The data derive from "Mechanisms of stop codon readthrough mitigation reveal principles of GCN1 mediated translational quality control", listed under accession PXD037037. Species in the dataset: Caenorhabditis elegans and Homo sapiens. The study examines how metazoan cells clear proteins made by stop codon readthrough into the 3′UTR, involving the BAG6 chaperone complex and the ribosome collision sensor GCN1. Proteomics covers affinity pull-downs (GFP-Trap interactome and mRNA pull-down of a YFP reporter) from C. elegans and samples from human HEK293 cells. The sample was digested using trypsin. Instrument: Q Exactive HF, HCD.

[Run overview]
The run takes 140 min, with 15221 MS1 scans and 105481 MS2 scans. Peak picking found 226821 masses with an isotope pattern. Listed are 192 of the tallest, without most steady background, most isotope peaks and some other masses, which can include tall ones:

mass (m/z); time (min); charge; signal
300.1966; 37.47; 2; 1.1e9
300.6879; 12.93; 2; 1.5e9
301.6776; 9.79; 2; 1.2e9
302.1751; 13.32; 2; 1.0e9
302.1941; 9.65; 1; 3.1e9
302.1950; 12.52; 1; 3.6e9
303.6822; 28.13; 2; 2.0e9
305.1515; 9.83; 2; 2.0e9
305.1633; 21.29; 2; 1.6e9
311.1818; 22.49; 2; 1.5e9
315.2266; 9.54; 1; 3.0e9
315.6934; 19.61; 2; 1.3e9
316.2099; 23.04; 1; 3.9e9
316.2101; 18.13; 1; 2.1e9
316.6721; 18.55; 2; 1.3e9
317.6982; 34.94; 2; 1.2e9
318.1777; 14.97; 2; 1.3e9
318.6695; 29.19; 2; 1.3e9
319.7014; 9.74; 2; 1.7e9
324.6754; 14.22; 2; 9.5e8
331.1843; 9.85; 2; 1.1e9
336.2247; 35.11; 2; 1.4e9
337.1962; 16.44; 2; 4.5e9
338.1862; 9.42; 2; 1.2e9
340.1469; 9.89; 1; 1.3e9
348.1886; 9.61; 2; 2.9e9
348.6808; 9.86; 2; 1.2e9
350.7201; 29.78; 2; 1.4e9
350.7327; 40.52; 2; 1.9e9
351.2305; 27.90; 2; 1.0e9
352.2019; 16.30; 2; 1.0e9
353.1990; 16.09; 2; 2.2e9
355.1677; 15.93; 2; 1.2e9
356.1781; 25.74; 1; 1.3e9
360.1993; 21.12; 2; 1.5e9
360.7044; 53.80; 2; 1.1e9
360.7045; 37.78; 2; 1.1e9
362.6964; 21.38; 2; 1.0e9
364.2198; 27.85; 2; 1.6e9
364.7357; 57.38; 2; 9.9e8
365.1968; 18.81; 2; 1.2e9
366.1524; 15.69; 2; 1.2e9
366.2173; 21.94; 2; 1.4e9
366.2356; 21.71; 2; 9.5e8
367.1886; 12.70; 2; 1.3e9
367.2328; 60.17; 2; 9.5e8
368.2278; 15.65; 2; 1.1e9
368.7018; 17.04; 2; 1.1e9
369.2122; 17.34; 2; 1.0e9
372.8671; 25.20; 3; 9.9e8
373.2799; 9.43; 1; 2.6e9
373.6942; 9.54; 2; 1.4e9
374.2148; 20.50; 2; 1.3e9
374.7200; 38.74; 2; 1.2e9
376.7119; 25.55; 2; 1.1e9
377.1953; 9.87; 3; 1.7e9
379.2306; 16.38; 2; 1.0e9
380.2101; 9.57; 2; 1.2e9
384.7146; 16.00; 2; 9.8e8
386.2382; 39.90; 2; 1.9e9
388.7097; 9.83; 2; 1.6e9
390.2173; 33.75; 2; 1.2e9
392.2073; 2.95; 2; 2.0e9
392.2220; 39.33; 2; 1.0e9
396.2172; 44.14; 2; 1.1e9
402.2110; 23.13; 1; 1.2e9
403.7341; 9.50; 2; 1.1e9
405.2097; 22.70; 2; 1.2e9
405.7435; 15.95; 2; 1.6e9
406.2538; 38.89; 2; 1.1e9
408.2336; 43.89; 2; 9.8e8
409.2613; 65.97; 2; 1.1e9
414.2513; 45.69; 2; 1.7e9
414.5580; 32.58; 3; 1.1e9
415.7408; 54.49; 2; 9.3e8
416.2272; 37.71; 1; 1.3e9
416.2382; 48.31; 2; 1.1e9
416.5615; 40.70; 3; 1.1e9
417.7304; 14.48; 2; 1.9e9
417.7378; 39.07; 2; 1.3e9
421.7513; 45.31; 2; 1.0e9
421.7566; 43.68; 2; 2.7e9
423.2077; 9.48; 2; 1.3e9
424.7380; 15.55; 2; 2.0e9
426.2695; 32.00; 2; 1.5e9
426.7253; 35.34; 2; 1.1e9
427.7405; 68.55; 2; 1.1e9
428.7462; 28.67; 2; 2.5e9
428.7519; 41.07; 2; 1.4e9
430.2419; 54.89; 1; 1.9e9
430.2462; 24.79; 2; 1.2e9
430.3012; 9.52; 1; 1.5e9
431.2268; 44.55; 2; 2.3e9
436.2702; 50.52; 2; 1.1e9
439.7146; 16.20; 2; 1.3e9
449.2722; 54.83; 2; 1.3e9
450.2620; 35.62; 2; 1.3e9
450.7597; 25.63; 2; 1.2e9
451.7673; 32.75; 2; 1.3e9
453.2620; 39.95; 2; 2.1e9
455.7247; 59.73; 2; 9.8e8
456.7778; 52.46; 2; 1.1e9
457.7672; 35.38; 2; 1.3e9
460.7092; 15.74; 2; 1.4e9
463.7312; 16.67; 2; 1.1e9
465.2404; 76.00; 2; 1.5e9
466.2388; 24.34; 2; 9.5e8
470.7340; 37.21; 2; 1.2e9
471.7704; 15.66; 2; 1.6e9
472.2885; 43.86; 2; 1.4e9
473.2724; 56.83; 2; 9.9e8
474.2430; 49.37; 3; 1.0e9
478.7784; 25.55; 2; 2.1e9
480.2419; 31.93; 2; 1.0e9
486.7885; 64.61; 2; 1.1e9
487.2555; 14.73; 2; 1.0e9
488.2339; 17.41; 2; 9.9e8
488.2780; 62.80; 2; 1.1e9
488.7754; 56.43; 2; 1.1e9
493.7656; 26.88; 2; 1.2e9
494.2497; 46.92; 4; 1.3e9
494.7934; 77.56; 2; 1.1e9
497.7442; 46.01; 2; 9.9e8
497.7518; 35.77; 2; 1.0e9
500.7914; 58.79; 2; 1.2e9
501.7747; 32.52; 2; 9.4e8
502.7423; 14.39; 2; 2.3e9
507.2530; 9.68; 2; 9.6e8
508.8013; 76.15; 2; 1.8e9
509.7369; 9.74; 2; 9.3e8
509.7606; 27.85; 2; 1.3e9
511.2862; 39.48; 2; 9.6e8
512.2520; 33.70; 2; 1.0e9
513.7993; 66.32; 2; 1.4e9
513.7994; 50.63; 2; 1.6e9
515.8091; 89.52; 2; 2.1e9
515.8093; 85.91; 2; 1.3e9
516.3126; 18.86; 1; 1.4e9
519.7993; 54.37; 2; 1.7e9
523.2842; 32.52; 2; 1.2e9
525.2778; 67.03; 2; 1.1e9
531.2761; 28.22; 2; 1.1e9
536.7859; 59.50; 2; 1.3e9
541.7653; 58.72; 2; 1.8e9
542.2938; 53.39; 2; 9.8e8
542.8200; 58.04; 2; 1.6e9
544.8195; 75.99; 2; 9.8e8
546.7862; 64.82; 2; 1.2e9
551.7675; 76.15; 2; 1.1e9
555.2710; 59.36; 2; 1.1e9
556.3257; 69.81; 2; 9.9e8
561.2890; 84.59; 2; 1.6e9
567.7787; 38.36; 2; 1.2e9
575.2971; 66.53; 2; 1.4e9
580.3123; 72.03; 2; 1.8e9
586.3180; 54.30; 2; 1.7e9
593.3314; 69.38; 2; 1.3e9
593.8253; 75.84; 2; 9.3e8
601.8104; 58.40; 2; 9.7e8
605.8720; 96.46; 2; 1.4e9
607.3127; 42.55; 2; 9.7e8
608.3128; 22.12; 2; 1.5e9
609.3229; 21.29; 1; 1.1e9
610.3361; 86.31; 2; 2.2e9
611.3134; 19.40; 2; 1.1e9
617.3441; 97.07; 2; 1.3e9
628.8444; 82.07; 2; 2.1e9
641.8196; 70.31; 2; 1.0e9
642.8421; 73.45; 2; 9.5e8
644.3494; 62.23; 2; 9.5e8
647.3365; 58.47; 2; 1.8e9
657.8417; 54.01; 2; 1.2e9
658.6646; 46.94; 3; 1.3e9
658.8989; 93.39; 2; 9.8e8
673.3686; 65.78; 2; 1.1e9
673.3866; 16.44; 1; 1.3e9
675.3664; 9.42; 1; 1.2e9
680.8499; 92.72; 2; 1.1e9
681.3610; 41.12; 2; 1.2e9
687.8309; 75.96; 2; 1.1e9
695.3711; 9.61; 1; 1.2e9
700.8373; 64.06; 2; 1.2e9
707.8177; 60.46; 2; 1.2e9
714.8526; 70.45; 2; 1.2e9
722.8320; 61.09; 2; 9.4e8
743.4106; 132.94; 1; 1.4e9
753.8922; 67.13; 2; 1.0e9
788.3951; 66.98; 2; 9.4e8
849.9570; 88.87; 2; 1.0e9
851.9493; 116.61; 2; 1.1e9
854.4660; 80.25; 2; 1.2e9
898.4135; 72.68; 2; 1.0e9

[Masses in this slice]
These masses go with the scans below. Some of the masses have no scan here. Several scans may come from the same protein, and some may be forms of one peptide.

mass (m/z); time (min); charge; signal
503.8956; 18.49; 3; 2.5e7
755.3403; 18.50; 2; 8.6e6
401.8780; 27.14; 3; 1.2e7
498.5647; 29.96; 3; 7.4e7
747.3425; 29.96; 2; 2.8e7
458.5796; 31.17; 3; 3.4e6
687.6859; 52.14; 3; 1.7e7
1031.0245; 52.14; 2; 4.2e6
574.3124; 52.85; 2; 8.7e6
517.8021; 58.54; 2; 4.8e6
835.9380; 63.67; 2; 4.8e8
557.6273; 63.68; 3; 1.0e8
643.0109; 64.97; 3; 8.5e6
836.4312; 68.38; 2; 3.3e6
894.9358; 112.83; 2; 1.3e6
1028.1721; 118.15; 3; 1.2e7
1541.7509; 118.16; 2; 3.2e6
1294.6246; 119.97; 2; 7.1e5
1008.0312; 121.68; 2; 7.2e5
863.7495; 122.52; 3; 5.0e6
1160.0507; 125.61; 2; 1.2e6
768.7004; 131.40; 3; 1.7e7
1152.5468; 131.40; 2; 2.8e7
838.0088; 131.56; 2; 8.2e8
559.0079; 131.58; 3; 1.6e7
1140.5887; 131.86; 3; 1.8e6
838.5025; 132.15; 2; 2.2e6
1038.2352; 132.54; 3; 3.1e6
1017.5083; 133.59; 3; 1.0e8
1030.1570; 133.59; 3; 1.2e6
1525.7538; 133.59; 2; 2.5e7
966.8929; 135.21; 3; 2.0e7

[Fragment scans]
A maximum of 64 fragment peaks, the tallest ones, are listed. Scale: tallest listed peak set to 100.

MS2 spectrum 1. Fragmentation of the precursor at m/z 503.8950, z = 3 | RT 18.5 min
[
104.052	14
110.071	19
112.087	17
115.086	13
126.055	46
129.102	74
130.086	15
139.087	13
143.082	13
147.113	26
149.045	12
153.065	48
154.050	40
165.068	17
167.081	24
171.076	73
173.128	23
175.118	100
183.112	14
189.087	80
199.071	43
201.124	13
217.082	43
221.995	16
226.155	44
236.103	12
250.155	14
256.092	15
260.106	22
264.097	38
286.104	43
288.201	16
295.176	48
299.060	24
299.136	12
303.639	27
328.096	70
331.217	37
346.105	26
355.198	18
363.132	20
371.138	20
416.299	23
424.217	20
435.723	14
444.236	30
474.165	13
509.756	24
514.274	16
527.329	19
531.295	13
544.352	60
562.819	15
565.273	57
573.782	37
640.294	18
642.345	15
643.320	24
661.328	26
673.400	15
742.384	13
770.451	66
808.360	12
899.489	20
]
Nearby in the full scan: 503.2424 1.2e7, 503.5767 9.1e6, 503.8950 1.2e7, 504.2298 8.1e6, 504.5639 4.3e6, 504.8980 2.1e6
Peak labels:
| m/z | ion |
|---|---|
| 175.118 | y1 |
| 331.217 | y2 |
| 531.295 | y4 |
| 444.236 | y7^2 |
| 509.756 | y8^2 |
| 573.782 | y9^2 |
| 217.082 | b2 |
| 514.274 | y4-NH3 |
| 643.320 | y5-NH3 |
| 742.384 | y6-NH3 |
| 435.723 | y7-NH3^2 |
| 565.273 | y9-NH3^2 |
| 199.071 | b2-H2O |
| 346.105 | b3-H2O |
| 474.165 | b4-H2O |
| 189.087 | a2 |
| 363.132 | internal-SM[+15.9949]Q |
| 104.052 | immonium M |
| 112.087 | immonium R-NH3 |
Top hit: ESM[+15.9949]QMQVEAERR 0.99

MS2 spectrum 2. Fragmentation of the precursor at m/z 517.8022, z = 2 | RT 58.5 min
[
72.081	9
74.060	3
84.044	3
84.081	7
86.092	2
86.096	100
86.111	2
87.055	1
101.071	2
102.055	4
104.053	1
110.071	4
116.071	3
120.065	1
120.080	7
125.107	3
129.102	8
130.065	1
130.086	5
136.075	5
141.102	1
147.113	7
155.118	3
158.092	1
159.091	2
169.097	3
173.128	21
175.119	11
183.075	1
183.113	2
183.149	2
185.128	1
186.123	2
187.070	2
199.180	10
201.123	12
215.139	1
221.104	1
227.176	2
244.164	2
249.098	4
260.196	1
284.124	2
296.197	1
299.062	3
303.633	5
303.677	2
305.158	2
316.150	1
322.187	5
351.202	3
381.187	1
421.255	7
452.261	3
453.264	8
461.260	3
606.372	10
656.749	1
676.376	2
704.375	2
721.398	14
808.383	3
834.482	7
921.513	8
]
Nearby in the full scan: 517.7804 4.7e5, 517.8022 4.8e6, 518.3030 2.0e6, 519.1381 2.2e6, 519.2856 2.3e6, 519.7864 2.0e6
Peak labels:
| m/z | ion |
|---|---|
| 175.119 | y1 |
| 322.187 | y2 |
| 421.255 | y3 |
| 606.372 | y4 |
| 721.398 | y5 |
| 834.482 | y6 |
| 921.513 | y7 |
| 461.260 | y7^2 |
| 201.123 | b2 |
| 158.092 | y1-NH3 |
| 305.158 | y2-NH3 |
| 704.375 | y5-NH3 |
| 183.113 | b2-H2O |
| 296.197 | b3-H2O |
| 173.128 | a2 |
| 316.150 | internal-SLD |
| 72.081 | immonium V |
| 86.096 | immonium L/I |
| 120.080 | immonium F |
Top hit: LSLDK[+57.0215]VFR 0.75

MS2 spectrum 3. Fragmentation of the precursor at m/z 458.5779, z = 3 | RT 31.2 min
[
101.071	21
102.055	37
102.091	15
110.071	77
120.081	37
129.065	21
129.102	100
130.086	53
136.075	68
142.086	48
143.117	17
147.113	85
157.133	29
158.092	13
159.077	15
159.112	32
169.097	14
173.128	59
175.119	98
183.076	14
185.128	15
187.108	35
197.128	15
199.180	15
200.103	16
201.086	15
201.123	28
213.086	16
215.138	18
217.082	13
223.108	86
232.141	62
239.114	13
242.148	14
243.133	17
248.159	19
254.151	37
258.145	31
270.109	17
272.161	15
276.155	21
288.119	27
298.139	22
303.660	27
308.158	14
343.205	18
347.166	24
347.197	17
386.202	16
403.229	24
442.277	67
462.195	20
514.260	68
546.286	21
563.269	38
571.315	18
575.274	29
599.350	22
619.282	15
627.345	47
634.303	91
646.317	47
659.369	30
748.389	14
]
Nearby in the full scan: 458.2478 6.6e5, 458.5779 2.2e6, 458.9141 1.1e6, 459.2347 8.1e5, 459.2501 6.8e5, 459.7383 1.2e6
Peak labels:
| m/z | ion |
|---|---|
| 147.113 | y1 |
| 276.155 | y2 |
| 563.269 | y5 |
| 634.303 | y6 |
| 386.202 | b3 |
| 514.260 | b4 |
| 627.345 | b5 |
| 129.102 | y1-H2O |
| 130.086 | y1-NH3 |
| 258.145 | y2-H2O |
| 298.139 | b2-NH3 |
| 159.112 | a1 |
| 599.350 | a5 |
| 254.151 | internal-LAS-H2O |
| 270.109 | internal-ASE-H2O |
| 272.161 | internal-LAS |
| 288.119 | internal-ASE |
| 101.071 | immonium Q |
| 102.055 | immonium E |
Top hit: K[+58.0055]QAQILASEAEK 0.75

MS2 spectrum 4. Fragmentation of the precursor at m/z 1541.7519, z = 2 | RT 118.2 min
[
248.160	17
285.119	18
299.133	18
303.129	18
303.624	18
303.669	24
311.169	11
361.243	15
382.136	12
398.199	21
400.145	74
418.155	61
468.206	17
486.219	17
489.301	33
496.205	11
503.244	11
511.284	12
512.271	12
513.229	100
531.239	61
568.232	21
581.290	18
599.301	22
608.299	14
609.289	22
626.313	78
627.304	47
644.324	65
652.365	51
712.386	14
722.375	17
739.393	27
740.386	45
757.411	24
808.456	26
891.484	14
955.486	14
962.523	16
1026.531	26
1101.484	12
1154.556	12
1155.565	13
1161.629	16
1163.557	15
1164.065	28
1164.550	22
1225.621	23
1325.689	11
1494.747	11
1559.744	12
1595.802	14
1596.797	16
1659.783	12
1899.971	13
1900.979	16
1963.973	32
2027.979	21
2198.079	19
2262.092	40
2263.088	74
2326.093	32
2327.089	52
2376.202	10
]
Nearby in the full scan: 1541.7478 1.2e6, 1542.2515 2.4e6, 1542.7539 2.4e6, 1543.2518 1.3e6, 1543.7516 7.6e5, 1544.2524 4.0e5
Peak labels:
| m/z | ion |
|---|---|
| 248.160 | y2 |
| 361.243 | y3 |
| 489.301 | y5 |
| 652.365 | y6 |
| 808.456 | y8 |
| 955.486 | y9 |
| 1026.531 | y10 |
| 1225.621 | y12 |
| 1659.783 | y16 |
| 2027.979 | y20 |
| 2326.093 | y23 |
| 1163.557 | y23^2 |
| 418.155 | b4 |
| 531.239 | b5 |
| 644.324 | b6 |
| 757.411 | b7 |
| 962.523 | y10-CH4SO |
| 1161.629 | y12-CH4SO |
| 1595.802 | y16-CH4SO |
| 1963.973 | y20-CH4SO |
| 2262.092 | y23-CH4SO |
| 1154.556 | y23-H2O^2 |
| 400.145 | b4-H2O |
| 513.229 | b5-H2O |
| 626.313 | b6-H2O |
| 627.304 | b6-NH3 |
| 739.393 | b7-H2O |
| 740.386 | b7-NH3 |
| 503.244 | a5 |
| 285.119 | internal-SNT-H2O |
| 299.133 | internal-PSN |
| 303.129 | internal-SNT |
| 568.232 | internal-PSNPGD |
| 1164.065 | y23^2 M+1 |
| 1596.797 | y16-CH4SO M+1 |
| 2263.088 | y23-CH4SO M+1 |
| 2327.089 | y23 M+1 |
Top hit: DSNTILLPSNPGDVTSM[+15.9949]VAQAM[+15.9949]GVYGALTK 0.90

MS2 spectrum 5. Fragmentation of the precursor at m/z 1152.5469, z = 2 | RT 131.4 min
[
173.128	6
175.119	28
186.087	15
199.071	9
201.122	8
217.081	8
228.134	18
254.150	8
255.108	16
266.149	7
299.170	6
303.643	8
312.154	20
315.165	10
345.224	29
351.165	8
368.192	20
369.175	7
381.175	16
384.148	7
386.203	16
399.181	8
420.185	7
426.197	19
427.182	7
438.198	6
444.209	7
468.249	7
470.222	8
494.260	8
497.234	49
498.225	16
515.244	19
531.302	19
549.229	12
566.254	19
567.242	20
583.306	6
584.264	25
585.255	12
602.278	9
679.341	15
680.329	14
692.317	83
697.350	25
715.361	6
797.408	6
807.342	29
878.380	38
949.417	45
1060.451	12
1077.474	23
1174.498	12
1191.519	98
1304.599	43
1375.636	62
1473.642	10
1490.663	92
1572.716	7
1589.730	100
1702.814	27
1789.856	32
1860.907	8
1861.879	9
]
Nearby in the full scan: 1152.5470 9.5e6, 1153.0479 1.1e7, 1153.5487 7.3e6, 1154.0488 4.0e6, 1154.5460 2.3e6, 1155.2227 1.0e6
Peak labels: none
Top hit: no confident match

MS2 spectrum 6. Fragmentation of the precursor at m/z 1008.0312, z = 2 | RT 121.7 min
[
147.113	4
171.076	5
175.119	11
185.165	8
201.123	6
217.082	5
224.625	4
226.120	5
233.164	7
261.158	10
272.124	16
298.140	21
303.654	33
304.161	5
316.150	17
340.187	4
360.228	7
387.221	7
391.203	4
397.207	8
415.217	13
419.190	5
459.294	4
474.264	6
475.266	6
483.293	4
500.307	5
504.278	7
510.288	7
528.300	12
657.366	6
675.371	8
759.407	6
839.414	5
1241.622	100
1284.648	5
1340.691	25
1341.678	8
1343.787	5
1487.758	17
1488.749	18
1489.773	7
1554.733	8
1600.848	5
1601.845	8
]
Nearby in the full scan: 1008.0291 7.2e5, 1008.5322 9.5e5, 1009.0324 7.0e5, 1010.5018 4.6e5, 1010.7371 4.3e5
Peak labels:
| m/z | ion |
|---|---|
| 175.119 | y1 |
| 304.161 | y2 |
| 759.407 | y6 |
| 1241.622 | y10 |
| 1340.691 | y11 |
| 1487.758 | y12 |
| 1600.848 | y13 |
| 217.082 | b2 |
| 316.150 | b3 |
| 415.217 | b4 |
| 528.300 | b5 |
| 675.371 | b6 |
| 298.140 | b3-H2O |
| 397.207 | b4-H2O |
| 510.288 | b5-H2O |
| 657.366 | b6-H2O |
| 387.221 | a4 |
| 500.307 | a5 |
| 201.123 | internal-TV |
| 226.120 | internal-PQ |
| 233.164 | internal-LF-CO |
| 261.158 | internal-LF |
| 360.228 | internal-VLF |
| 459.294 | internal-VVLF |
| 1488.749 | y12 M+1 |
| 1601.845 | y13 M+1 |
Top hit: N[+0.9840]TVVLFVPQQEAWVVER 0.98

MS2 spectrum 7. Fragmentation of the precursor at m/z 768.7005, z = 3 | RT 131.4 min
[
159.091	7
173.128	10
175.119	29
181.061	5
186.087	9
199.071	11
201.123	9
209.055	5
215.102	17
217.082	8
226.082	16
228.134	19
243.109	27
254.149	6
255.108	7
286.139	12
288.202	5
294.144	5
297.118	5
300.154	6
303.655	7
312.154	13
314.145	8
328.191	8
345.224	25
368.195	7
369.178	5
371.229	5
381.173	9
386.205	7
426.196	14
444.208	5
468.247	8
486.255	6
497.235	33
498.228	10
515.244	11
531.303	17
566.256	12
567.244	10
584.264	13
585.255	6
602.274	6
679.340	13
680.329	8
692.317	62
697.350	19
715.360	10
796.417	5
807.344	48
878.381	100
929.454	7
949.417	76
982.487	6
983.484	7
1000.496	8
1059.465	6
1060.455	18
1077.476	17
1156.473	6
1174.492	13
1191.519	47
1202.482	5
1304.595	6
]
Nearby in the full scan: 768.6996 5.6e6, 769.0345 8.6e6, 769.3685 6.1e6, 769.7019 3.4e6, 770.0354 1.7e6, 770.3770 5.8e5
Peak labels: none
Top hit: unknown

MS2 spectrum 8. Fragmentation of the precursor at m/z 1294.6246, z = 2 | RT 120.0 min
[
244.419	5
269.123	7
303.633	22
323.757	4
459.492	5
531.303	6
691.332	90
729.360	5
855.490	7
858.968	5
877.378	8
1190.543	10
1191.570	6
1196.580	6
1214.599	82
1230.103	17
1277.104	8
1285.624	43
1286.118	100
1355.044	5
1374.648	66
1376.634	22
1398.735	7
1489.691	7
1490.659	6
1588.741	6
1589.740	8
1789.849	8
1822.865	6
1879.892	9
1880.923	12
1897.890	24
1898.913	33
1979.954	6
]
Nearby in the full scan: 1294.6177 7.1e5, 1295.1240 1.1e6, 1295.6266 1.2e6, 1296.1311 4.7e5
Peak labels:
| m/z | ion |
|---|---|
| 531.303 | y4 |
| 691.332 | y5 |
| 1190.543 | y10 |
| 1374.648 | y12 |
| 1489.691 | y13 |
| 1588.741 | y14 |
| 1230.103 | y22^2 |
| 729.360 | b6 |
| 1214.599 | b11 |
| 1285.624 | b12 |
| 1398.735 | b13 |
| 1897.890 | b18 |
| 269.123 | b2-NH3 |
| 1196.580 | b11-H2O |
| 1879.892 | b18-H2O |
| 1880.923 | b18-NH3 |
| 1286.118 | p-NH3^2 |
| 1589.740 | y14 M+1 |
Top hit: ERESLNASIVDAINQAADC[+57.0215]WGIR 0.90

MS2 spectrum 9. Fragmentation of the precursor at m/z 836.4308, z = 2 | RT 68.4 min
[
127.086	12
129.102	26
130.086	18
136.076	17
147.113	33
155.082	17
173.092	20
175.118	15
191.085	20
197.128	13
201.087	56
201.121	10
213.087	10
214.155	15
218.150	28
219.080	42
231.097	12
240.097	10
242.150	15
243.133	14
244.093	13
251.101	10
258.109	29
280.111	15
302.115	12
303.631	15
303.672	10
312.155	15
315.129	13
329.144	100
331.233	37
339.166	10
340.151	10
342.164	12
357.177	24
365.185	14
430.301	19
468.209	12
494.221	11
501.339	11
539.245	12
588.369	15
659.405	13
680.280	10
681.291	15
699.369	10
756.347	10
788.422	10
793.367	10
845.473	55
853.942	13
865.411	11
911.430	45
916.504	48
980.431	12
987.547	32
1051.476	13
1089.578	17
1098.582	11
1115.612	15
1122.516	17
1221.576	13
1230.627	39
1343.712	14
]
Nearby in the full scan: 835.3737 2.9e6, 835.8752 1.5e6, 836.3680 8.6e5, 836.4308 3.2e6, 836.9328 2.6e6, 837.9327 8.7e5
Peak labels:
| m/z | ion |
|---|---|
| 147.113 | y1 |
| 218.150 | y2 |
| 331.233 | y3 |
| 430.301 | y4 |
| 501.339 | y5 |
| 588.369 | y6 |
| 659.405 | y7 |
| 845.473 | y9 |
| 916.504 | y10 |
| 987.547 | y11 |
| 1115.612 | y12 |
| 1230.627 | y13 |
| 1343.712 | y14 |
| 201.087 | b2 |
| 329.144 | b3 |
| 756.347 | b7 |
| 129.102 | y1-H2O |
| 130.086 | y1-NH3 |
| 201.121 | y2-NH3 |
| 1098.582 | y12-NH3 |
| 539.245 | b5-H2O |
| 173.092 | a2 |
| 214.155 | internal-QI-CO |
| 240.097 | internal-EQ-H2O |
| 242.150 | internal-QI |
| 244.093 | internal-N[+0.9840]Q |
| 258.109 | internal-EQ |
| 315.129 | internal-N[+0.9840]QA |
| 357.177 | internal-QIN[+0.9840] |
Top hit: AEQIN[+0.9840]QAAGEASAVLAK 0.95

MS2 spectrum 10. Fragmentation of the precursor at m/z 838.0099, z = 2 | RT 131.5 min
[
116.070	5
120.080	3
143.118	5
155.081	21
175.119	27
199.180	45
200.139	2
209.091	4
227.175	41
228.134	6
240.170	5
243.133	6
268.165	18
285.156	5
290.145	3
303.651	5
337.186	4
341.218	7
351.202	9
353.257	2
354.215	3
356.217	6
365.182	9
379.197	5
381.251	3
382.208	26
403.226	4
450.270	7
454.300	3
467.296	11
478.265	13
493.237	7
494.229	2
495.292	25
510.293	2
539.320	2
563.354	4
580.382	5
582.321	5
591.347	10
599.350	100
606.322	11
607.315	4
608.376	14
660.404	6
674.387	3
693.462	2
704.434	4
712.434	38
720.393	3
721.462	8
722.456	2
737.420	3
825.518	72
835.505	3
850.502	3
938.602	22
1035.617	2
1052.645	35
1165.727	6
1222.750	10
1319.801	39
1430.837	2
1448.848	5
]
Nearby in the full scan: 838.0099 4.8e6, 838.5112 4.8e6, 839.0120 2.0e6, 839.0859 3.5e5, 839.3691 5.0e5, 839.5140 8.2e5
Peak labels:
| m/z | ion |
|---|---|
| 175.119 | y1 |
| 290.145 | y2 |
| 403.226 | y3 |
| 599.350 | y5 |
| 712.434 | y6 |
| 825.518 | y7 |
| 938.602 | y8 |
| 1052.645 | y9 |
| 1165.727 | y10 |
| 1222.750 | y11 |
| 1319.801 | y12 |
| 660.404 | y12^2 |
| 1448.848 | y13 |
| 227.175 | b2 |
| 356.217 | b3 |
| 510.293 | b5 |
| 737.420 | b7 |
| 850.502 | b8 |
| 582.321 | y5-NH3 |
| 1035.617 | y9-NH3 |
| 1430.837 | y13-H2O |
| 720.393 | b7-NH3 |
| 199.180 | a2 |
| 155.081 | internal-PG |
| 200.139 | internal-LN-CO |
| 228.134 | internal-LN |
| 243.133 | internal-LE |
| 268.165 | internal-PGL |
| 285.156 | internal-GLN |
| 341.218 | internal-LNI |
| 382.208 | internal-PGLN |
| 454.300 | internal-LNIL |
| 495.292 | internal-PGLNI |
| 608.376 | internal-PGLNIL |
Top hit: ILEPGLNILIPVLDR 0.99

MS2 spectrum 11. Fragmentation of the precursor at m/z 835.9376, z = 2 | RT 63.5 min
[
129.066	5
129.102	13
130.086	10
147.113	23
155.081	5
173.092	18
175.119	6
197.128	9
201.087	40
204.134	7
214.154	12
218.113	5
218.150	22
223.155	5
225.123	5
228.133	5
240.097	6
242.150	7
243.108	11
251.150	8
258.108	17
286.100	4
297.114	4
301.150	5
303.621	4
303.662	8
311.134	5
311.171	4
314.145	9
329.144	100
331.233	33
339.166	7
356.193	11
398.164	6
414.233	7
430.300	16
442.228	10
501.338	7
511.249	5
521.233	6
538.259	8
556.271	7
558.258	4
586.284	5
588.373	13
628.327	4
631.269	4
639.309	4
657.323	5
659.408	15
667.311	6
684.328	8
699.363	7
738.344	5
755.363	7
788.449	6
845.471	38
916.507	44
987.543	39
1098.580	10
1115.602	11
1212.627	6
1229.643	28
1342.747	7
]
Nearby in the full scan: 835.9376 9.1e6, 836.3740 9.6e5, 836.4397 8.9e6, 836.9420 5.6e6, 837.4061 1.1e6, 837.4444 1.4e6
Relative to scan 9, this peptide measures about 0.99 Da lighter. The peaks in common include that scan's y4, y5, y6, y7, y9, y10, y11 and y12. Moved by the same mass: that scan's b7 to 755.363, y13 to 1229.643.
Peak labels:
| m/z | ion |
|---|---|
| 147.113 | y1 |
| 218.150 | y2 |
| 331.233 | y3 |
| 430.300 | y4 |
| 501.338 | y5 |
| 588.373 | y6 |
| 659.408 | y7 |
| 788.449 | y8 |
| 845.471 | y9 |
| 916.507 | y10 |
| 987.543 | y11 |
| 1115.602 | y12 |
| 1229.643 | y13 |
| 201.087 | b2 |
| 329.144 | b3 |
| 442.228 | b4 |
| 556.271 | b5 |
| 684.328 | b6 |
| 755.363 | b7 |
| 129.102 | y1-H2O |
| 130.086 | y1-NH3 |
| 414.233 | y9-H2O^2 |
| 1098.580 | y12-NH3 |
| 1212.627 | y13-NH3 |
| 311.134 | b3-H2O |
| 538.259 | b5-H2O |
| 738.344 | b7-NH3 |
| 173.092 | a2 |
| 301.150 | a3 |
| 129.066 | internal-AG |
| 214.154 | internal-QI-CO |
| 228.133 | internal-IN |
| 240.097 | internal-EQ-H2O |
| 242.150 | internal-QI |
| 243.108 | internal-NQ |
| 258.108 | internal-EQ |
| 314.145 | internal-NQA |
| 356.193 | internal-QIN |
Top hit: AEQINQAAGEASAVLAK 0.99

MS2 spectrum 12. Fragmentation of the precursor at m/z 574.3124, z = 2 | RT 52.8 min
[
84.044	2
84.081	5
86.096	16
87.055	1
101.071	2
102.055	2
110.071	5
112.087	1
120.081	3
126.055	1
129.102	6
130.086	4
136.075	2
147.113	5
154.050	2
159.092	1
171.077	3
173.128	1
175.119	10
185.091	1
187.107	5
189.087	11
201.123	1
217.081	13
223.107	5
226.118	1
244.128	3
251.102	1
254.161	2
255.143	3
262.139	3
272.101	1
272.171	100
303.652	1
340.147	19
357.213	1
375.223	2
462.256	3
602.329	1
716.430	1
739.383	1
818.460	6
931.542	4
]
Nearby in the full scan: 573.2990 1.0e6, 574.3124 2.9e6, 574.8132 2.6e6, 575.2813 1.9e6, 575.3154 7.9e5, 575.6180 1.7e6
Peak labels:
| m/z | ion |
|---|---|
| 147.113 | y1 |
| 262.139 | y2 |
| 375.223 | y3 |
| 462.256 | y4 |
| 818.460 | y7 |
| 931.542 | y8 |
| 217.081 | b2 |
| 129.102 | y1-H2O |
| 130.086 | y1-NH3 |
| 244.128 | y2-H2O |
| 357.213 | y3-H2O |
| 189.087 | a2 |
| 84.044 | immonium E-H2O |
| 84.081 | immonium K-NH3 |
| 86.096 | immonium L/I |
| 102.055 | immonium E |
Top hit: SELGK[+58.0055]LSLDK 0.70

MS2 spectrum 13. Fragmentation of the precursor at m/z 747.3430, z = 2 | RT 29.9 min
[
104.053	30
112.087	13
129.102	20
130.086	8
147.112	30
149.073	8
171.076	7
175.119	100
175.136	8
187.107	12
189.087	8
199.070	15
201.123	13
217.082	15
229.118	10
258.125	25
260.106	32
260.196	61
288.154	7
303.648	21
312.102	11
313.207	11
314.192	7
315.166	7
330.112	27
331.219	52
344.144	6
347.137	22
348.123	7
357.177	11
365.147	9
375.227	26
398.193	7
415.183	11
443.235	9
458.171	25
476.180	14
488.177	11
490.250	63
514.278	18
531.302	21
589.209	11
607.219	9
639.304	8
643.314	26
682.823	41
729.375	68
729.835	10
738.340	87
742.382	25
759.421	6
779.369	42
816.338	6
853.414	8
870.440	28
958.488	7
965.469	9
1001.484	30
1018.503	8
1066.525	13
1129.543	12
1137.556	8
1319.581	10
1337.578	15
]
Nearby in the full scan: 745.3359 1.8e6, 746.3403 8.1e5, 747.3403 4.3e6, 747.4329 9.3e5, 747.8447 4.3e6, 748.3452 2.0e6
Against scan 1, this peptide measures about 15.99 Da lighter. Recurring here: that scan's b2, y1, y2 and y4.
Peak labels:
| m/z | ion |
|---|---|
| 175.119 | y1 |
| 331.219 | y2 |
| 531.302 | y4 |
| 759.421 | y6 |
| 1018.503 | y8 |
| 639.304 | y10^2 |
| 682.823 | y11^2 |
| 217.082 | b2 |
| 348.123 | b3 |
| 476.180 | b4 |
| 607.219 | b5 |
| 1319.581 | b11 |
| 313.207 | y2-H2O |
| 314.192 | y2-NH3 |
| 443.235 | y3-NH3 |
| 514.278 | y4-NH3 |
| 643.314 | y5-NH3 |
| 742.382 | y6-NH3 |
| 870.440 | y7-NH3 |
| 1001.484 | y8-NH3 |
| 1129.543 | y9-NH3 |
| 199.070 | b2-H2O |
| 330.112 | b3-H2O |
| 458.171 | b4-H2O |
| 589.209 | b5-H2O |
| 816.338 | b7-H2O |
| 189.087 | a2 |
| 738.340 | p-H2O^2 |
| 201.123 | internal-VE-CO |
| 229.118 | internal-VE |
| 260.106 | internal-MQ |
| 347.137 | internal-SMQ |
| 357.177 | internal-QVE |
| 104.053 | immonium M |
| 112.087 | immonium R-NH3 |
Top hit: ESMQMQVEAERR 0.99

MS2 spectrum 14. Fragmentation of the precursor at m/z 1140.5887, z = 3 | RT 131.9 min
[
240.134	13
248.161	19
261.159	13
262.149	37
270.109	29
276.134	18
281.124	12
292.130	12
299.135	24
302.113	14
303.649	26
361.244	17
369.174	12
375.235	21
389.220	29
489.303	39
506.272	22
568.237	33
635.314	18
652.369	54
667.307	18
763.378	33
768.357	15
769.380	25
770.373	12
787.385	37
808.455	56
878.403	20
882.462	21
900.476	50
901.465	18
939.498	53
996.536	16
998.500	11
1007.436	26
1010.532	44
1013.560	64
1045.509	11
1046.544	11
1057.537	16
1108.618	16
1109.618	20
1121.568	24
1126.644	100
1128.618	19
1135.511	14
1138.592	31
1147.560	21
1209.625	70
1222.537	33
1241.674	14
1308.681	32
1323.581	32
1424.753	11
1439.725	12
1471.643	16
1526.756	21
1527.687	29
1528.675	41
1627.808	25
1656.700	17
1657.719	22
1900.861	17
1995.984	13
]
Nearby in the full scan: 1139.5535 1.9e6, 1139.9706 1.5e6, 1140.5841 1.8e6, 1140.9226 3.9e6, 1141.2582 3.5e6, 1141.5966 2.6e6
Relative to scan 4, the neutral mass is about 337.26 Da heavier. Shared peaks include scan 4's y2, y3, y5, y6 and y8.
Peak labels:
| m/z | ion |
|---|---|
| 248.161 | y2 |
| 361.244 | y3 |
| 489.303 | y5 |
| 652.369 | y6 |
| 808.455 | y8 |
| 939.498 | y9 |
| 1010.532 | y10 |
| 1138.592 | y11 |
| 1209.625 | y12 |
| 1308.681 | y13 |
| 1439.725 | y14 |
| 1526.756 | y15 |
| 1627.808 | y16 |
| 1995.984 | y20 |
| 998.500 | y20^2 |
| 1147.560 | y23^2 |
| 787.385 | b7 |
| 900.476 | b8 |
| 1013.560 | b9 |
| 1126.644 | b10 |
| 1424.753 | b13 |
| 1121.568 | y11-NH3 |
| 769.380 | b7-H2O |
| 770.373 | b7-NH3 |
| 882.462 | b8-H2O |
| 996.536 | b9-NH3 |
| 1108.618 | b10-H2O |
| 1109.618 | b10-NH3 |
| 270.109 | internal-PGD |
| 281.124 | internal-PSN-H2O |
| 292.130 | internal-YGA |
| 299.135 | internal-PSN |
| 369.174 | internal-PGDV |
| 568.237 | internal-PSNPGD |
Top hit: LAK[+57.0215]DSNTILLPSNPGDVTSMVAQAMGVYGALTK 0.65 or [+57.0215]-LAKDSNTILLPSNPGDVTSMVAQAMGVYGALTK 0.05
The peaks do not settle the modification site.

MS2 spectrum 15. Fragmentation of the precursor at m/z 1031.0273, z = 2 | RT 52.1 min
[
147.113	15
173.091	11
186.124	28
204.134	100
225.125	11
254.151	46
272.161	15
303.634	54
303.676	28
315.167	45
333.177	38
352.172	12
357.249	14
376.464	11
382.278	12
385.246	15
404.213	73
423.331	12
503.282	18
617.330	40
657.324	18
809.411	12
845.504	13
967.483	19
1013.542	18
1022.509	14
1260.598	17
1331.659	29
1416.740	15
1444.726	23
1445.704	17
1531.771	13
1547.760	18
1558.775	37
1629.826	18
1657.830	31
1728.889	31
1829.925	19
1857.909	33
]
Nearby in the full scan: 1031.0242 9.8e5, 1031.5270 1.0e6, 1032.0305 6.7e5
Peak labels:
| m/z | ion |
|---|---|
| 147.113 | y1 |
| 204.134 | y2 |
| 333.177 | y3 |
| 404.213 | y4 |
| 503.282 | y5 |
| 617.330 | y6 |
| 1547.760 | y15 |
| 173.091 | b2 |
| 272.161 | b3 |
| 385.246 | b4 |
| 1260.598 | b12 |
| 1331.659 | b13 |
| 1444.726 | b14 |
| 1558.775 | b15 |
| 1657.830 | b16 |
| 1728.889 | b17 |
| 1857.909 | b18 |
| 186.124 | y2-H2O |
| 315.167 | y3-H2O |
| 254.151 | b3-H2O |
| 657.324 | b13-H2O^2 |
| 357.249 | a4 |
| 1416.740 | a14 |
| 1829.925 | a18 |
| 1022.509 | p-NH3^2 |
Top hit: ATVLESEGTRESAINVAEGK 0.99

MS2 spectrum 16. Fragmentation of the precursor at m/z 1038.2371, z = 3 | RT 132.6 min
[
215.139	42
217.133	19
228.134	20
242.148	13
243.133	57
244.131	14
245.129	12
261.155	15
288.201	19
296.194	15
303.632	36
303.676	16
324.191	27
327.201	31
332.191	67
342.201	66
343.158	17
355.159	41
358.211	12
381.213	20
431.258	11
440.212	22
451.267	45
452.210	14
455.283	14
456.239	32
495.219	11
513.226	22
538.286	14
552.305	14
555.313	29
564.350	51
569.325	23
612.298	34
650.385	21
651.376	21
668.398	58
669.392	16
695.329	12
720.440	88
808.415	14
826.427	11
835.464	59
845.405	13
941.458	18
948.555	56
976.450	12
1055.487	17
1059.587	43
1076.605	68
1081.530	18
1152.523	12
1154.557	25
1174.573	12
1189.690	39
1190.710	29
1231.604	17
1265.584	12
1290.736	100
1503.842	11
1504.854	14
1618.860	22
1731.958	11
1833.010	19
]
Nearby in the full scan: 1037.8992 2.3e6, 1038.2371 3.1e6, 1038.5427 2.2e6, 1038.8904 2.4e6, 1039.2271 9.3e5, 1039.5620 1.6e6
Peak labels:
| m/z | ion |
|---|---|
| 288.201 | y2 |
| 451.267 | y3 |
| 564.350 | y4 |
| 720.440 | y6 |
| 835.464 | y7 |
| 948.555 | y8 |
| 1076.605 | y9 |
| 1189.690 | y10 |
| 1290.736 | y11 |
| 1503.842 | y13 |
| 1618.860 | y14 |
| 1731.958 | y15 |
| 1833.010 | y16 |
| 243.133 | b2 |
| 342.201 | b3 |
| 455.283 | b4 |
| 569.325 | b5 |
| 668.398 | b6 |
| 1059.587 | y9-NH3 |
| 324.191 | b3-H2O |
| 552.305 | b5-NH3 |
| 650.385 | b6-H2O |
| 651.376 | b6-NH3 |
| 215.139 | a2 |
| 228.134 | internal-IN |
| 242.148 | internal-LQ |
| 327.201 | internal-VIN |
| 343.158 | internal-LDN |
| 355.159 | internal-PEQ |
| 440.212 | internal-NVPE |
| 513.226 | internal-PEQSA |
| 612.298 | internal-PEQSAV |
| 1504.854 | y13 M+1 |
Top hit: EIVINVPEQSAVTLDNVTLQIDGVLYLR picked at isotope +1 0.98

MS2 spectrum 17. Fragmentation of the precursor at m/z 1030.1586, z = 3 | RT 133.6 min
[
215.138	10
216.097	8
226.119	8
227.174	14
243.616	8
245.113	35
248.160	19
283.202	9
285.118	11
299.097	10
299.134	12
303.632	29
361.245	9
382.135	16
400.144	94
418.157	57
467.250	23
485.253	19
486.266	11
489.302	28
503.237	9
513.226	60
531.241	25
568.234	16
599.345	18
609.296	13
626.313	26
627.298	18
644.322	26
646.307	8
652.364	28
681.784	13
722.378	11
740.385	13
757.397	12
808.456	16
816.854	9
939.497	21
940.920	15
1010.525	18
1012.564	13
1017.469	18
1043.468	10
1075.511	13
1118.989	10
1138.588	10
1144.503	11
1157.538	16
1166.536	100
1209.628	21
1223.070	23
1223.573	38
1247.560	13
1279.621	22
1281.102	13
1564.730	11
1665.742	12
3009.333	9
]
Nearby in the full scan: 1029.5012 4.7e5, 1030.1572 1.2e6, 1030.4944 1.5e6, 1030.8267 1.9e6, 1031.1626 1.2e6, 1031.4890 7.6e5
Peak labels: none
Top hit: no peptide assigned

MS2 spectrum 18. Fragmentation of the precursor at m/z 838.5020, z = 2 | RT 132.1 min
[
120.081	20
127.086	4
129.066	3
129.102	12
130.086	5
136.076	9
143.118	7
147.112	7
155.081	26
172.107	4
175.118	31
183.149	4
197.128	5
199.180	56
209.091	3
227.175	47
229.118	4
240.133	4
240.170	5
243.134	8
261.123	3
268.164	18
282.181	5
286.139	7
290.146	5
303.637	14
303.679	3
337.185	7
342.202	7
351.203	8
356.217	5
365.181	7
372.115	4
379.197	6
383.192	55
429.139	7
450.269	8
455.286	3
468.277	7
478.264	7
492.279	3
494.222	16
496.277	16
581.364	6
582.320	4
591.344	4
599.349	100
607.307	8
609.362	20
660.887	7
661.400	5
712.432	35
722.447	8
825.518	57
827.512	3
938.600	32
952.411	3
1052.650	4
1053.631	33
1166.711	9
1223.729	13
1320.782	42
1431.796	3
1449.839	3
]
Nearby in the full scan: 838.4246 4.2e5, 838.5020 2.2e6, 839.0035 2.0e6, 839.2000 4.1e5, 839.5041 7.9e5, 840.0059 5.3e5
Against scan 10, this peptide measures about 0.98 Da heavier. Shared peaks include scan 10's b2, b3, y1, y2, y5, y6, y7 and y8. Shifted by that mass: that scan's y9 to 1053.631, y10 to 1166.711, y11 to 1223.729, y12 to 1320.782, y13 to 1449.839.
Peak labels:
| m/z | ion |
|---|---|
| 175.118 | y1 |
| 290.146 | y2 |
| 599.349 | y5 |
| 712.432 | y6 |
| 825.518 | y7 |
| 938.600 | y8 |
| 1053.631 | y9 |
| 1166.711 | y10 |
| 1223.729 | y11 |
| 1320.782 | y12 |
| 1449.839 | y13 |
| 227.175 | b2 |
| 356.217 | b3 |
| 582.320 | y5-NH3 |
| 492.279 | b5-H2O |
| 199.180 | a2 |
| 127.086 | internal-PG-CO |
| 155.081 | internal-PG |
| 197.128 | internal-PV |
| 229.118 | internal-LN[+0.9840] |
| 243.134 | internal-LE |
| 268.164 | internal-PGL |
| 286.139 | internal-GLN[+0.9840] |
| 342.202 | internal-LN[+0.9840]I |
| 383.192 | internal-PGLN[+0.9840] |
| 455.286 | internal-LN[+0.9840]IL |
| 496.277 | internal-PGLN[+0.9840]I |
| 609.362 | internal-PGLN[+0.9840]IL |
Top hit: ILEPGLN[+0.9840]ILIPVLDR 0.99

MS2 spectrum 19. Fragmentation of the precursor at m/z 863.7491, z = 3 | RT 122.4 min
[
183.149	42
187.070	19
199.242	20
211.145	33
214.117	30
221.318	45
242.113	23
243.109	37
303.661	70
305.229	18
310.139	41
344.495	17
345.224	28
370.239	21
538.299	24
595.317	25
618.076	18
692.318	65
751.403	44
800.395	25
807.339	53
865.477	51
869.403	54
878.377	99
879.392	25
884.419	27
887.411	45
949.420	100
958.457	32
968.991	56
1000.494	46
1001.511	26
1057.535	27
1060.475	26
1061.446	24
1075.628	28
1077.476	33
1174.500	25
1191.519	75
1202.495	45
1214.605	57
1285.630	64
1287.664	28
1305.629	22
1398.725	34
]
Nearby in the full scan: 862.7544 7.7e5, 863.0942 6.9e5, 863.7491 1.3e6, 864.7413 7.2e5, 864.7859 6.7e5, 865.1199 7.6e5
Peak labels: none
Top hit: unknown

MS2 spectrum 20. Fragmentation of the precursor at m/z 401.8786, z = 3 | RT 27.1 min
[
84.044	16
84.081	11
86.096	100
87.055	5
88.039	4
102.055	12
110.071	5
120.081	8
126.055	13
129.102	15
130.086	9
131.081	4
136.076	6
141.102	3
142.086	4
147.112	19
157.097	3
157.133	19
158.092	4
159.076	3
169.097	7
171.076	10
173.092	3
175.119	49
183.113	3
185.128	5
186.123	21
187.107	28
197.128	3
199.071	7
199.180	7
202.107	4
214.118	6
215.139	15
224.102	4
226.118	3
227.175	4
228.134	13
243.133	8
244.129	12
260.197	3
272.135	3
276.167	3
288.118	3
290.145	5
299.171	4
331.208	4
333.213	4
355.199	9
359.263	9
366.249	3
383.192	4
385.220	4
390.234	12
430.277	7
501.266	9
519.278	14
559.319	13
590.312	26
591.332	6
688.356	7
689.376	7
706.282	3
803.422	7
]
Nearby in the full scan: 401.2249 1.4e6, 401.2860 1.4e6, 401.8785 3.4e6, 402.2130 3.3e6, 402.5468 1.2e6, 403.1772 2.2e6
Peak labels:
| m/z | ion |
|---|---|
| 147.112 | y1 |
| 333.213 | y2 |
| 390.234 | y3 |
| 519.278 | y4 |
| 590.312 | y5 |
| 689.376 | y6 |
| 803.422 | y7 |
| 288.118 | b3 |
| 129.102 | y1-H2O |
| 130.086 | y1-NH3 |
| 187.107 | y3-NH3^2 |
| 501.266 | y4-H2O |
| 199.071 | b2-H2O |
| 383.192 | b4-H2O |
| 102.055 | a1 |
| 131.081 | internal-SA-CO |
| 157.133 | internal-AI-CO |
| 159.076 | internal-SA |
| 185.128 | internal-AI |
| 186.123 | internal-NV-CO |
| 214.118 | internal-NV |
| 228.134 | internal-IN |
| 244.129 | internal-GK[+58.0055] |
| 299.171 | internal-AIN |
| 84.044 | immonium E-H2O |
| 84.081 | immonium K-NH3 |
| 86.096 | immonium L/I |
| 87.055 | immonium N |
Top hit: ESAINVAEGK[+58.0055]K 0.75

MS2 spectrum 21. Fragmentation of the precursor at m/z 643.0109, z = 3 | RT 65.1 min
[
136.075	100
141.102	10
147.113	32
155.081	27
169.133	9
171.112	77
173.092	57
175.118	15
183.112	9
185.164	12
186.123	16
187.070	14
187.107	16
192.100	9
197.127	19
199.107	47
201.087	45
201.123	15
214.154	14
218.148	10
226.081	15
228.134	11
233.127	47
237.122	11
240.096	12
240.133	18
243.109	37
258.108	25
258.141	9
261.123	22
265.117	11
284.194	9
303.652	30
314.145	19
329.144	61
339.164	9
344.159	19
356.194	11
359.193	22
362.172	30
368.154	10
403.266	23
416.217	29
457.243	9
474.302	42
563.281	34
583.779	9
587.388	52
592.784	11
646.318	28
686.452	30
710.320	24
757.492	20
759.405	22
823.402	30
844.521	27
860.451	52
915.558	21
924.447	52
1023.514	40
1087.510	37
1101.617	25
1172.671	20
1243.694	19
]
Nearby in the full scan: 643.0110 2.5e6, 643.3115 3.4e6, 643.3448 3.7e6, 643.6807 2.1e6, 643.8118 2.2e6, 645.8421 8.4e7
Compared with scan 11, this peptide measures about 256.15 Da heavier. Recurring here: scan 11's b2, b3, y1 and y2. Moved by the same mass: that scan's y3 to 587.388 (y5 here), y4 to 686.452 (y6 here), y5 to 757.492 (y7 here), y6 to 844.521 (y8 here), y7 to 915.558 (y9 here).
Peak labels:
| m/z | ion |
|---|---|
| 147.113 | y1 |
| 218.148 | y2 |
| 403.266 | y3 |
| 474.302 | y4 |
| 587.388 | y5 |
| 686.452 | y6 |
| 757.492 | y7 |
| 844.521 | y8 |
| 915.558 | y9 |
| 1101.617 | y11 |
| 1172.671 | y12 |
| 1243.694 | y13 |
| 201.087 | b2 |
| 329.144 | b3 |
| 201.123 | y2-NH3 |
| 173.092 | a2 |
| 240.096 | internal-AGE-H2O |
| 258.108 | internal-AGE |
| 284.194 | internal-AVL |
| 314.145 | internal-NQA |
| 356.194 | internal-QIN |
Top hit: AEQINQAAGEASAVLAK[+57.0215]AK 0.85

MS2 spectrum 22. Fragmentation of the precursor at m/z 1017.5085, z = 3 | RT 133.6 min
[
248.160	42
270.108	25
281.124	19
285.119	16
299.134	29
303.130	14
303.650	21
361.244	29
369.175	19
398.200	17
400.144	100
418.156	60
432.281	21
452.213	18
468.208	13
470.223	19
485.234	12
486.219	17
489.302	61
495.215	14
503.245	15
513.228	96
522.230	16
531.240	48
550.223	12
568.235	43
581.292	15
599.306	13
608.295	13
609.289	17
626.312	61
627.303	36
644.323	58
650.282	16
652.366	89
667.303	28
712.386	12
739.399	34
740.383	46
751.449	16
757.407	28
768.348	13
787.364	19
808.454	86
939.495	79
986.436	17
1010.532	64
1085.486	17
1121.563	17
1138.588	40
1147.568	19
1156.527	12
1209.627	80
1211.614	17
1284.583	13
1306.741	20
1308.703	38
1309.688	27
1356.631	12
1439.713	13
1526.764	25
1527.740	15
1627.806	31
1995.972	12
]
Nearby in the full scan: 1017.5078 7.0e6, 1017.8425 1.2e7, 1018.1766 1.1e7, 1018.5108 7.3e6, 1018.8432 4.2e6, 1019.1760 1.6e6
Against scan 4, this peptide measures about 31.99 Da lighter. Recurring here: that scan's b5, b6, b7, y2, y3, y5, y6 and y8. Moved by the same mass, divided by the ion's charge: scan 4's y16 to 1627.806, y20 to 1995.972, y23^2 to 1147.568.
Peak labels:
| m/z | ion |
|---|---|
| 248.160 | y2 |
| 361.244 | y3 |
| 432.281 | y4 |
| 489.302 | y5 |
| 652.366 | y6 |
| 808.454 | y8 |
| 939.495 | y9 |
| 1010.532 | y10 |
| 1138.588 | y11 |
| 1308.703 | y13 |
| 1526.764 | y15 |
| 1627.806 | y16 |
| 1995.972 | y20 |
| 1147.568 | y23^2 |
| 418.156 | b4 |
| 531.240 | b5 |
| 644.323 | b6 |
| 757.407 | b7 |
| 1121.563 | y11-NH3 |
| 400.144 | b4-H2O |
| 513.228 | b5-H2O |
| 626.312 | b6-H2O |
| 627.303 | b6-NH3 |
| 739.399 | b7-H2O |
| 740.383 | b7-NH3 |
| 503.245 | a5 |
| 270.108 | internal-PGD |
| 281.124 | internal-PSN-H2O |
| 285.119 | internal-SNT-H2O |
| 299.134 | internal-PSN |
| 303.130 | internal-SNT |
| 369.175 | internal-PGDV |
| 470.223 | internal-PGDVT |
| 568.235 | internal-PSNPGD |
Top hit: DSNTILLPSNPGDVTSMVAQAMGVYGALTK 0.99

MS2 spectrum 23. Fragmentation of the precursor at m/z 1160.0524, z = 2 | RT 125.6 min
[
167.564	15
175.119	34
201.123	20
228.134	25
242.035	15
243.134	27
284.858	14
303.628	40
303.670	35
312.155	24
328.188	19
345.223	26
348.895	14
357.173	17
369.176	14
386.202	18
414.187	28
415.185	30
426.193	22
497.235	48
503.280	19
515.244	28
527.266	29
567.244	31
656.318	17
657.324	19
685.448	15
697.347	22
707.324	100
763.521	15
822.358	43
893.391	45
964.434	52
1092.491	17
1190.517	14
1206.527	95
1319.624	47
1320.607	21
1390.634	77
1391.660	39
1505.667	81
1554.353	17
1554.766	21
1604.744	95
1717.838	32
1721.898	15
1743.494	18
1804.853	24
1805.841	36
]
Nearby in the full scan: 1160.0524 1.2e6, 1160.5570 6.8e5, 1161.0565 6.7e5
Peak labels:
| m/z | ion |
|---|---|
| 175.119 | y1 |
| 345.223 | y3 |
| 707.324 | y5 |
| 822.358 | y6 |
| 893.391 | y7 |
| 964.434 | y8 |
| 1092.491 | y9 |
| 1206.527 | y10 |
| 1319.624 | y11 |
| 1390.634 | y12 |
| 1505.667 | y13 |
| 1604.744 | y14 |
| 1717.838 | y15 |
| 1804.853 | y16 |
| 515.244 | b5 |
| 312.155 | b3-H2O |
| 426.193 | b4-H2O |
| 497.235 | b5-H2O |
| 697.347 | b7-H2O |
| 201.123 | internal-SL |
| 228.134 | internal-LN |
| 328.188 | internal-IVD |
| 386.202 | internal-SLNA |
| 1805.841 | y16 M+1 |
Top hit: ESLNASIVDAINQAADC[+57.0215]W[+15.9949]GIR 0.90

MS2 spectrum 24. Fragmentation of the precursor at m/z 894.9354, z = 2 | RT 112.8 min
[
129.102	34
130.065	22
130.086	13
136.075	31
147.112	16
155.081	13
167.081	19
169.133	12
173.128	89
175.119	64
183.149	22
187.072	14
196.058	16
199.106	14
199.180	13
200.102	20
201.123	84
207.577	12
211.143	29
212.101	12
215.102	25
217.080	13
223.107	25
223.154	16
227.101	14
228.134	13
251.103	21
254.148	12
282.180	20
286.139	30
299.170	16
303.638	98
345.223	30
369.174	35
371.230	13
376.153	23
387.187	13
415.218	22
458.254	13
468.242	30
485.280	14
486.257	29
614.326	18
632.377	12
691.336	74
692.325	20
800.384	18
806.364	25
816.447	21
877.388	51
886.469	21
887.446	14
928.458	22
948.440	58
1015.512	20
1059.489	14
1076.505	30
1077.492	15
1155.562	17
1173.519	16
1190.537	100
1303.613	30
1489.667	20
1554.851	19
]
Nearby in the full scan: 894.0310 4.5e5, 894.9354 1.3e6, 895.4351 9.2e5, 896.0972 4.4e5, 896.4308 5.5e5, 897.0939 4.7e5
Relative to scan 8, this peptide measures about 799.38 Da lighter. Recurring here: scan 8's y5, y10 and y13. Shifted by that mass: scan 8's b11 to 415.218 (b4 here), b12 to 486.257 (b5 here).
Peak labels:
| m/z | ion |
|---|---|
| 175.119 | y1 |
| 345.223 | y3 |
| 691.336 | y5 |
| 806.364 | y6 |
| 877.388 | y7 |
| 948.440 | y8 |
| 1076.505 | y9 |
| 1190.537 | y10 |
| 1303.613 | y11 |
| 1489.667 | y13 |
| 201.123 | b2 |
| 415.218 | b4 |
| 486.257 | b5 |
| 1173.519 | y10-NH3 |
| 282.180 | b3-H2O |
| 468.242 | b5-H2O |
| 173.128 | a2 |
| 187.072 | internal-DA |
| 200.102 | internal-QA |
| 215.102 | internal-VD |
| 228.134 | internal-IN |
| 286.139 | internal-VDA |
| 299.170 | internal-AIN |
Top hit: SIVDAINQAADC[+57.0215]WGIR 0.99

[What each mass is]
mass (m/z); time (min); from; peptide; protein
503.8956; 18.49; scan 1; ESM[+15.9949]QMQVEAERR; STOML2
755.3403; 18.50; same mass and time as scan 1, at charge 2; ESM[+15.9949]QMQVEAERR; STOML2
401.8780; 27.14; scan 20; ESAINVAEGK[+58.0055]K (uncertain); STOML2, if the peptide is right
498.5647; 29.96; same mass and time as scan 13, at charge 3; ESMQMQVEAERR; STOML2
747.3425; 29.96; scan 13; ESMQMQVEAERR; STOML2
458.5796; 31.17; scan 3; K[+58.0055]QAQILASEAEK (uncertain); STOML2, if the peptide is right
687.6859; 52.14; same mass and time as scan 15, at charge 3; ATVLESEGTRESAINVAEGK; STOML2
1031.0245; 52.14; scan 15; ATVLESEGTRESAINVAEGK; STOML2
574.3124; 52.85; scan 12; SELGK[+58.0055]LSLDK (uncertain); STOML2, if the peptide is right
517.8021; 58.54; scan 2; LSLDK[+57.0215]VFR (uncertain); STOML2, if the peptide is right
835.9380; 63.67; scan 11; AEQINQAAGEASAVLAK; STOML2
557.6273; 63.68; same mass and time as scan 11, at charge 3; AEQINQAAGEASAVLAK; STOML2
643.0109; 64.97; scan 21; AEQINQAAGEASAVLAK[+57.0215]AK; STOML2
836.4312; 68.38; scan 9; AEQIN[+0.9840]QAAGEASAVLAK; STOML2
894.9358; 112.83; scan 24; SIVDAINQAADC[+57.0215]WGIR; STOML2
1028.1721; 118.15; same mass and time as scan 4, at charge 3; DSNTILLPSNPGDVTSM[+15.9949]VAQAM[+15.9949]GVYGALTK; STOML2
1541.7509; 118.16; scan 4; DSNTILLPSNPGDVTSM[+15.9949]VAQAM[+15.9949]GVYGALTK; STOML2
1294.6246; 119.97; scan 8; ERESLNASIVDAINQAADC[+57.0215]WGIR; STOML2
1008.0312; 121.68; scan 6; N[+0.9840]TVVLFVPQQEAWVVER; STOML2
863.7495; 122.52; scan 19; unassigned; -
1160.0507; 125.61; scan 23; ESLNASIVDAINQAADC[+57.0215]W[+15.9949]GIR; STOML2
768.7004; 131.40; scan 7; unassigned; -
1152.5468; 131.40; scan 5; unassigned; -
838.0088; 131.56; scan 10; ILEPGLNILIPVLDR; STOML2
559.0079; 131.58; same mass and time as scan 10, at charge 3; ILEPGLNILIPVLDR; STOML2
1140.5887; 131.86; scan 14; LAK[+57.0215]DSNTILLPSNPGDVTSMVAQAMGVYGALTK (uncertain); STOML2, if the peptide is right
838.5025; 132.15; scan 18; ILEPGLN[+0.9840]ILIPVLDR; STOML2
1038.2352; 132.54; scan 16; EIVINVPEQSAVTLDNVTLQIDGVLYLR picked at isotope +1; STOML2
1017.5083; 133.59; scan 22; DSNTILLPSNPGDVTSMVAQAMGVYGALTK; STOML2
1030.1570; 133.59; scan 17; unassigned; -
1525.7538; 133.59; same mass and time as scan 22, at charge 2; DSNTILLPSNPGDVTSMVAQAMGVYGALTK; STOML2
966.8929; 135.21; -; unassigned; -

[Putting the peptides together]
- Scans 1, 4, 6, 8, 9, 10, 11, 13, 15, 16, 18, 21, 22, 23 and 24: 11 peptides of Stomatin-like protein 2, mitochondrial (STOML2, Q9UJZ1, Homo sapiens). These scans cover residues 35-51, 58-72, 81-108, 149-171, 188-199, 202-221, 234-252 and 292-321 of its 356 residues. Scans 2, 3, 12, 14 and 20 may belong here too.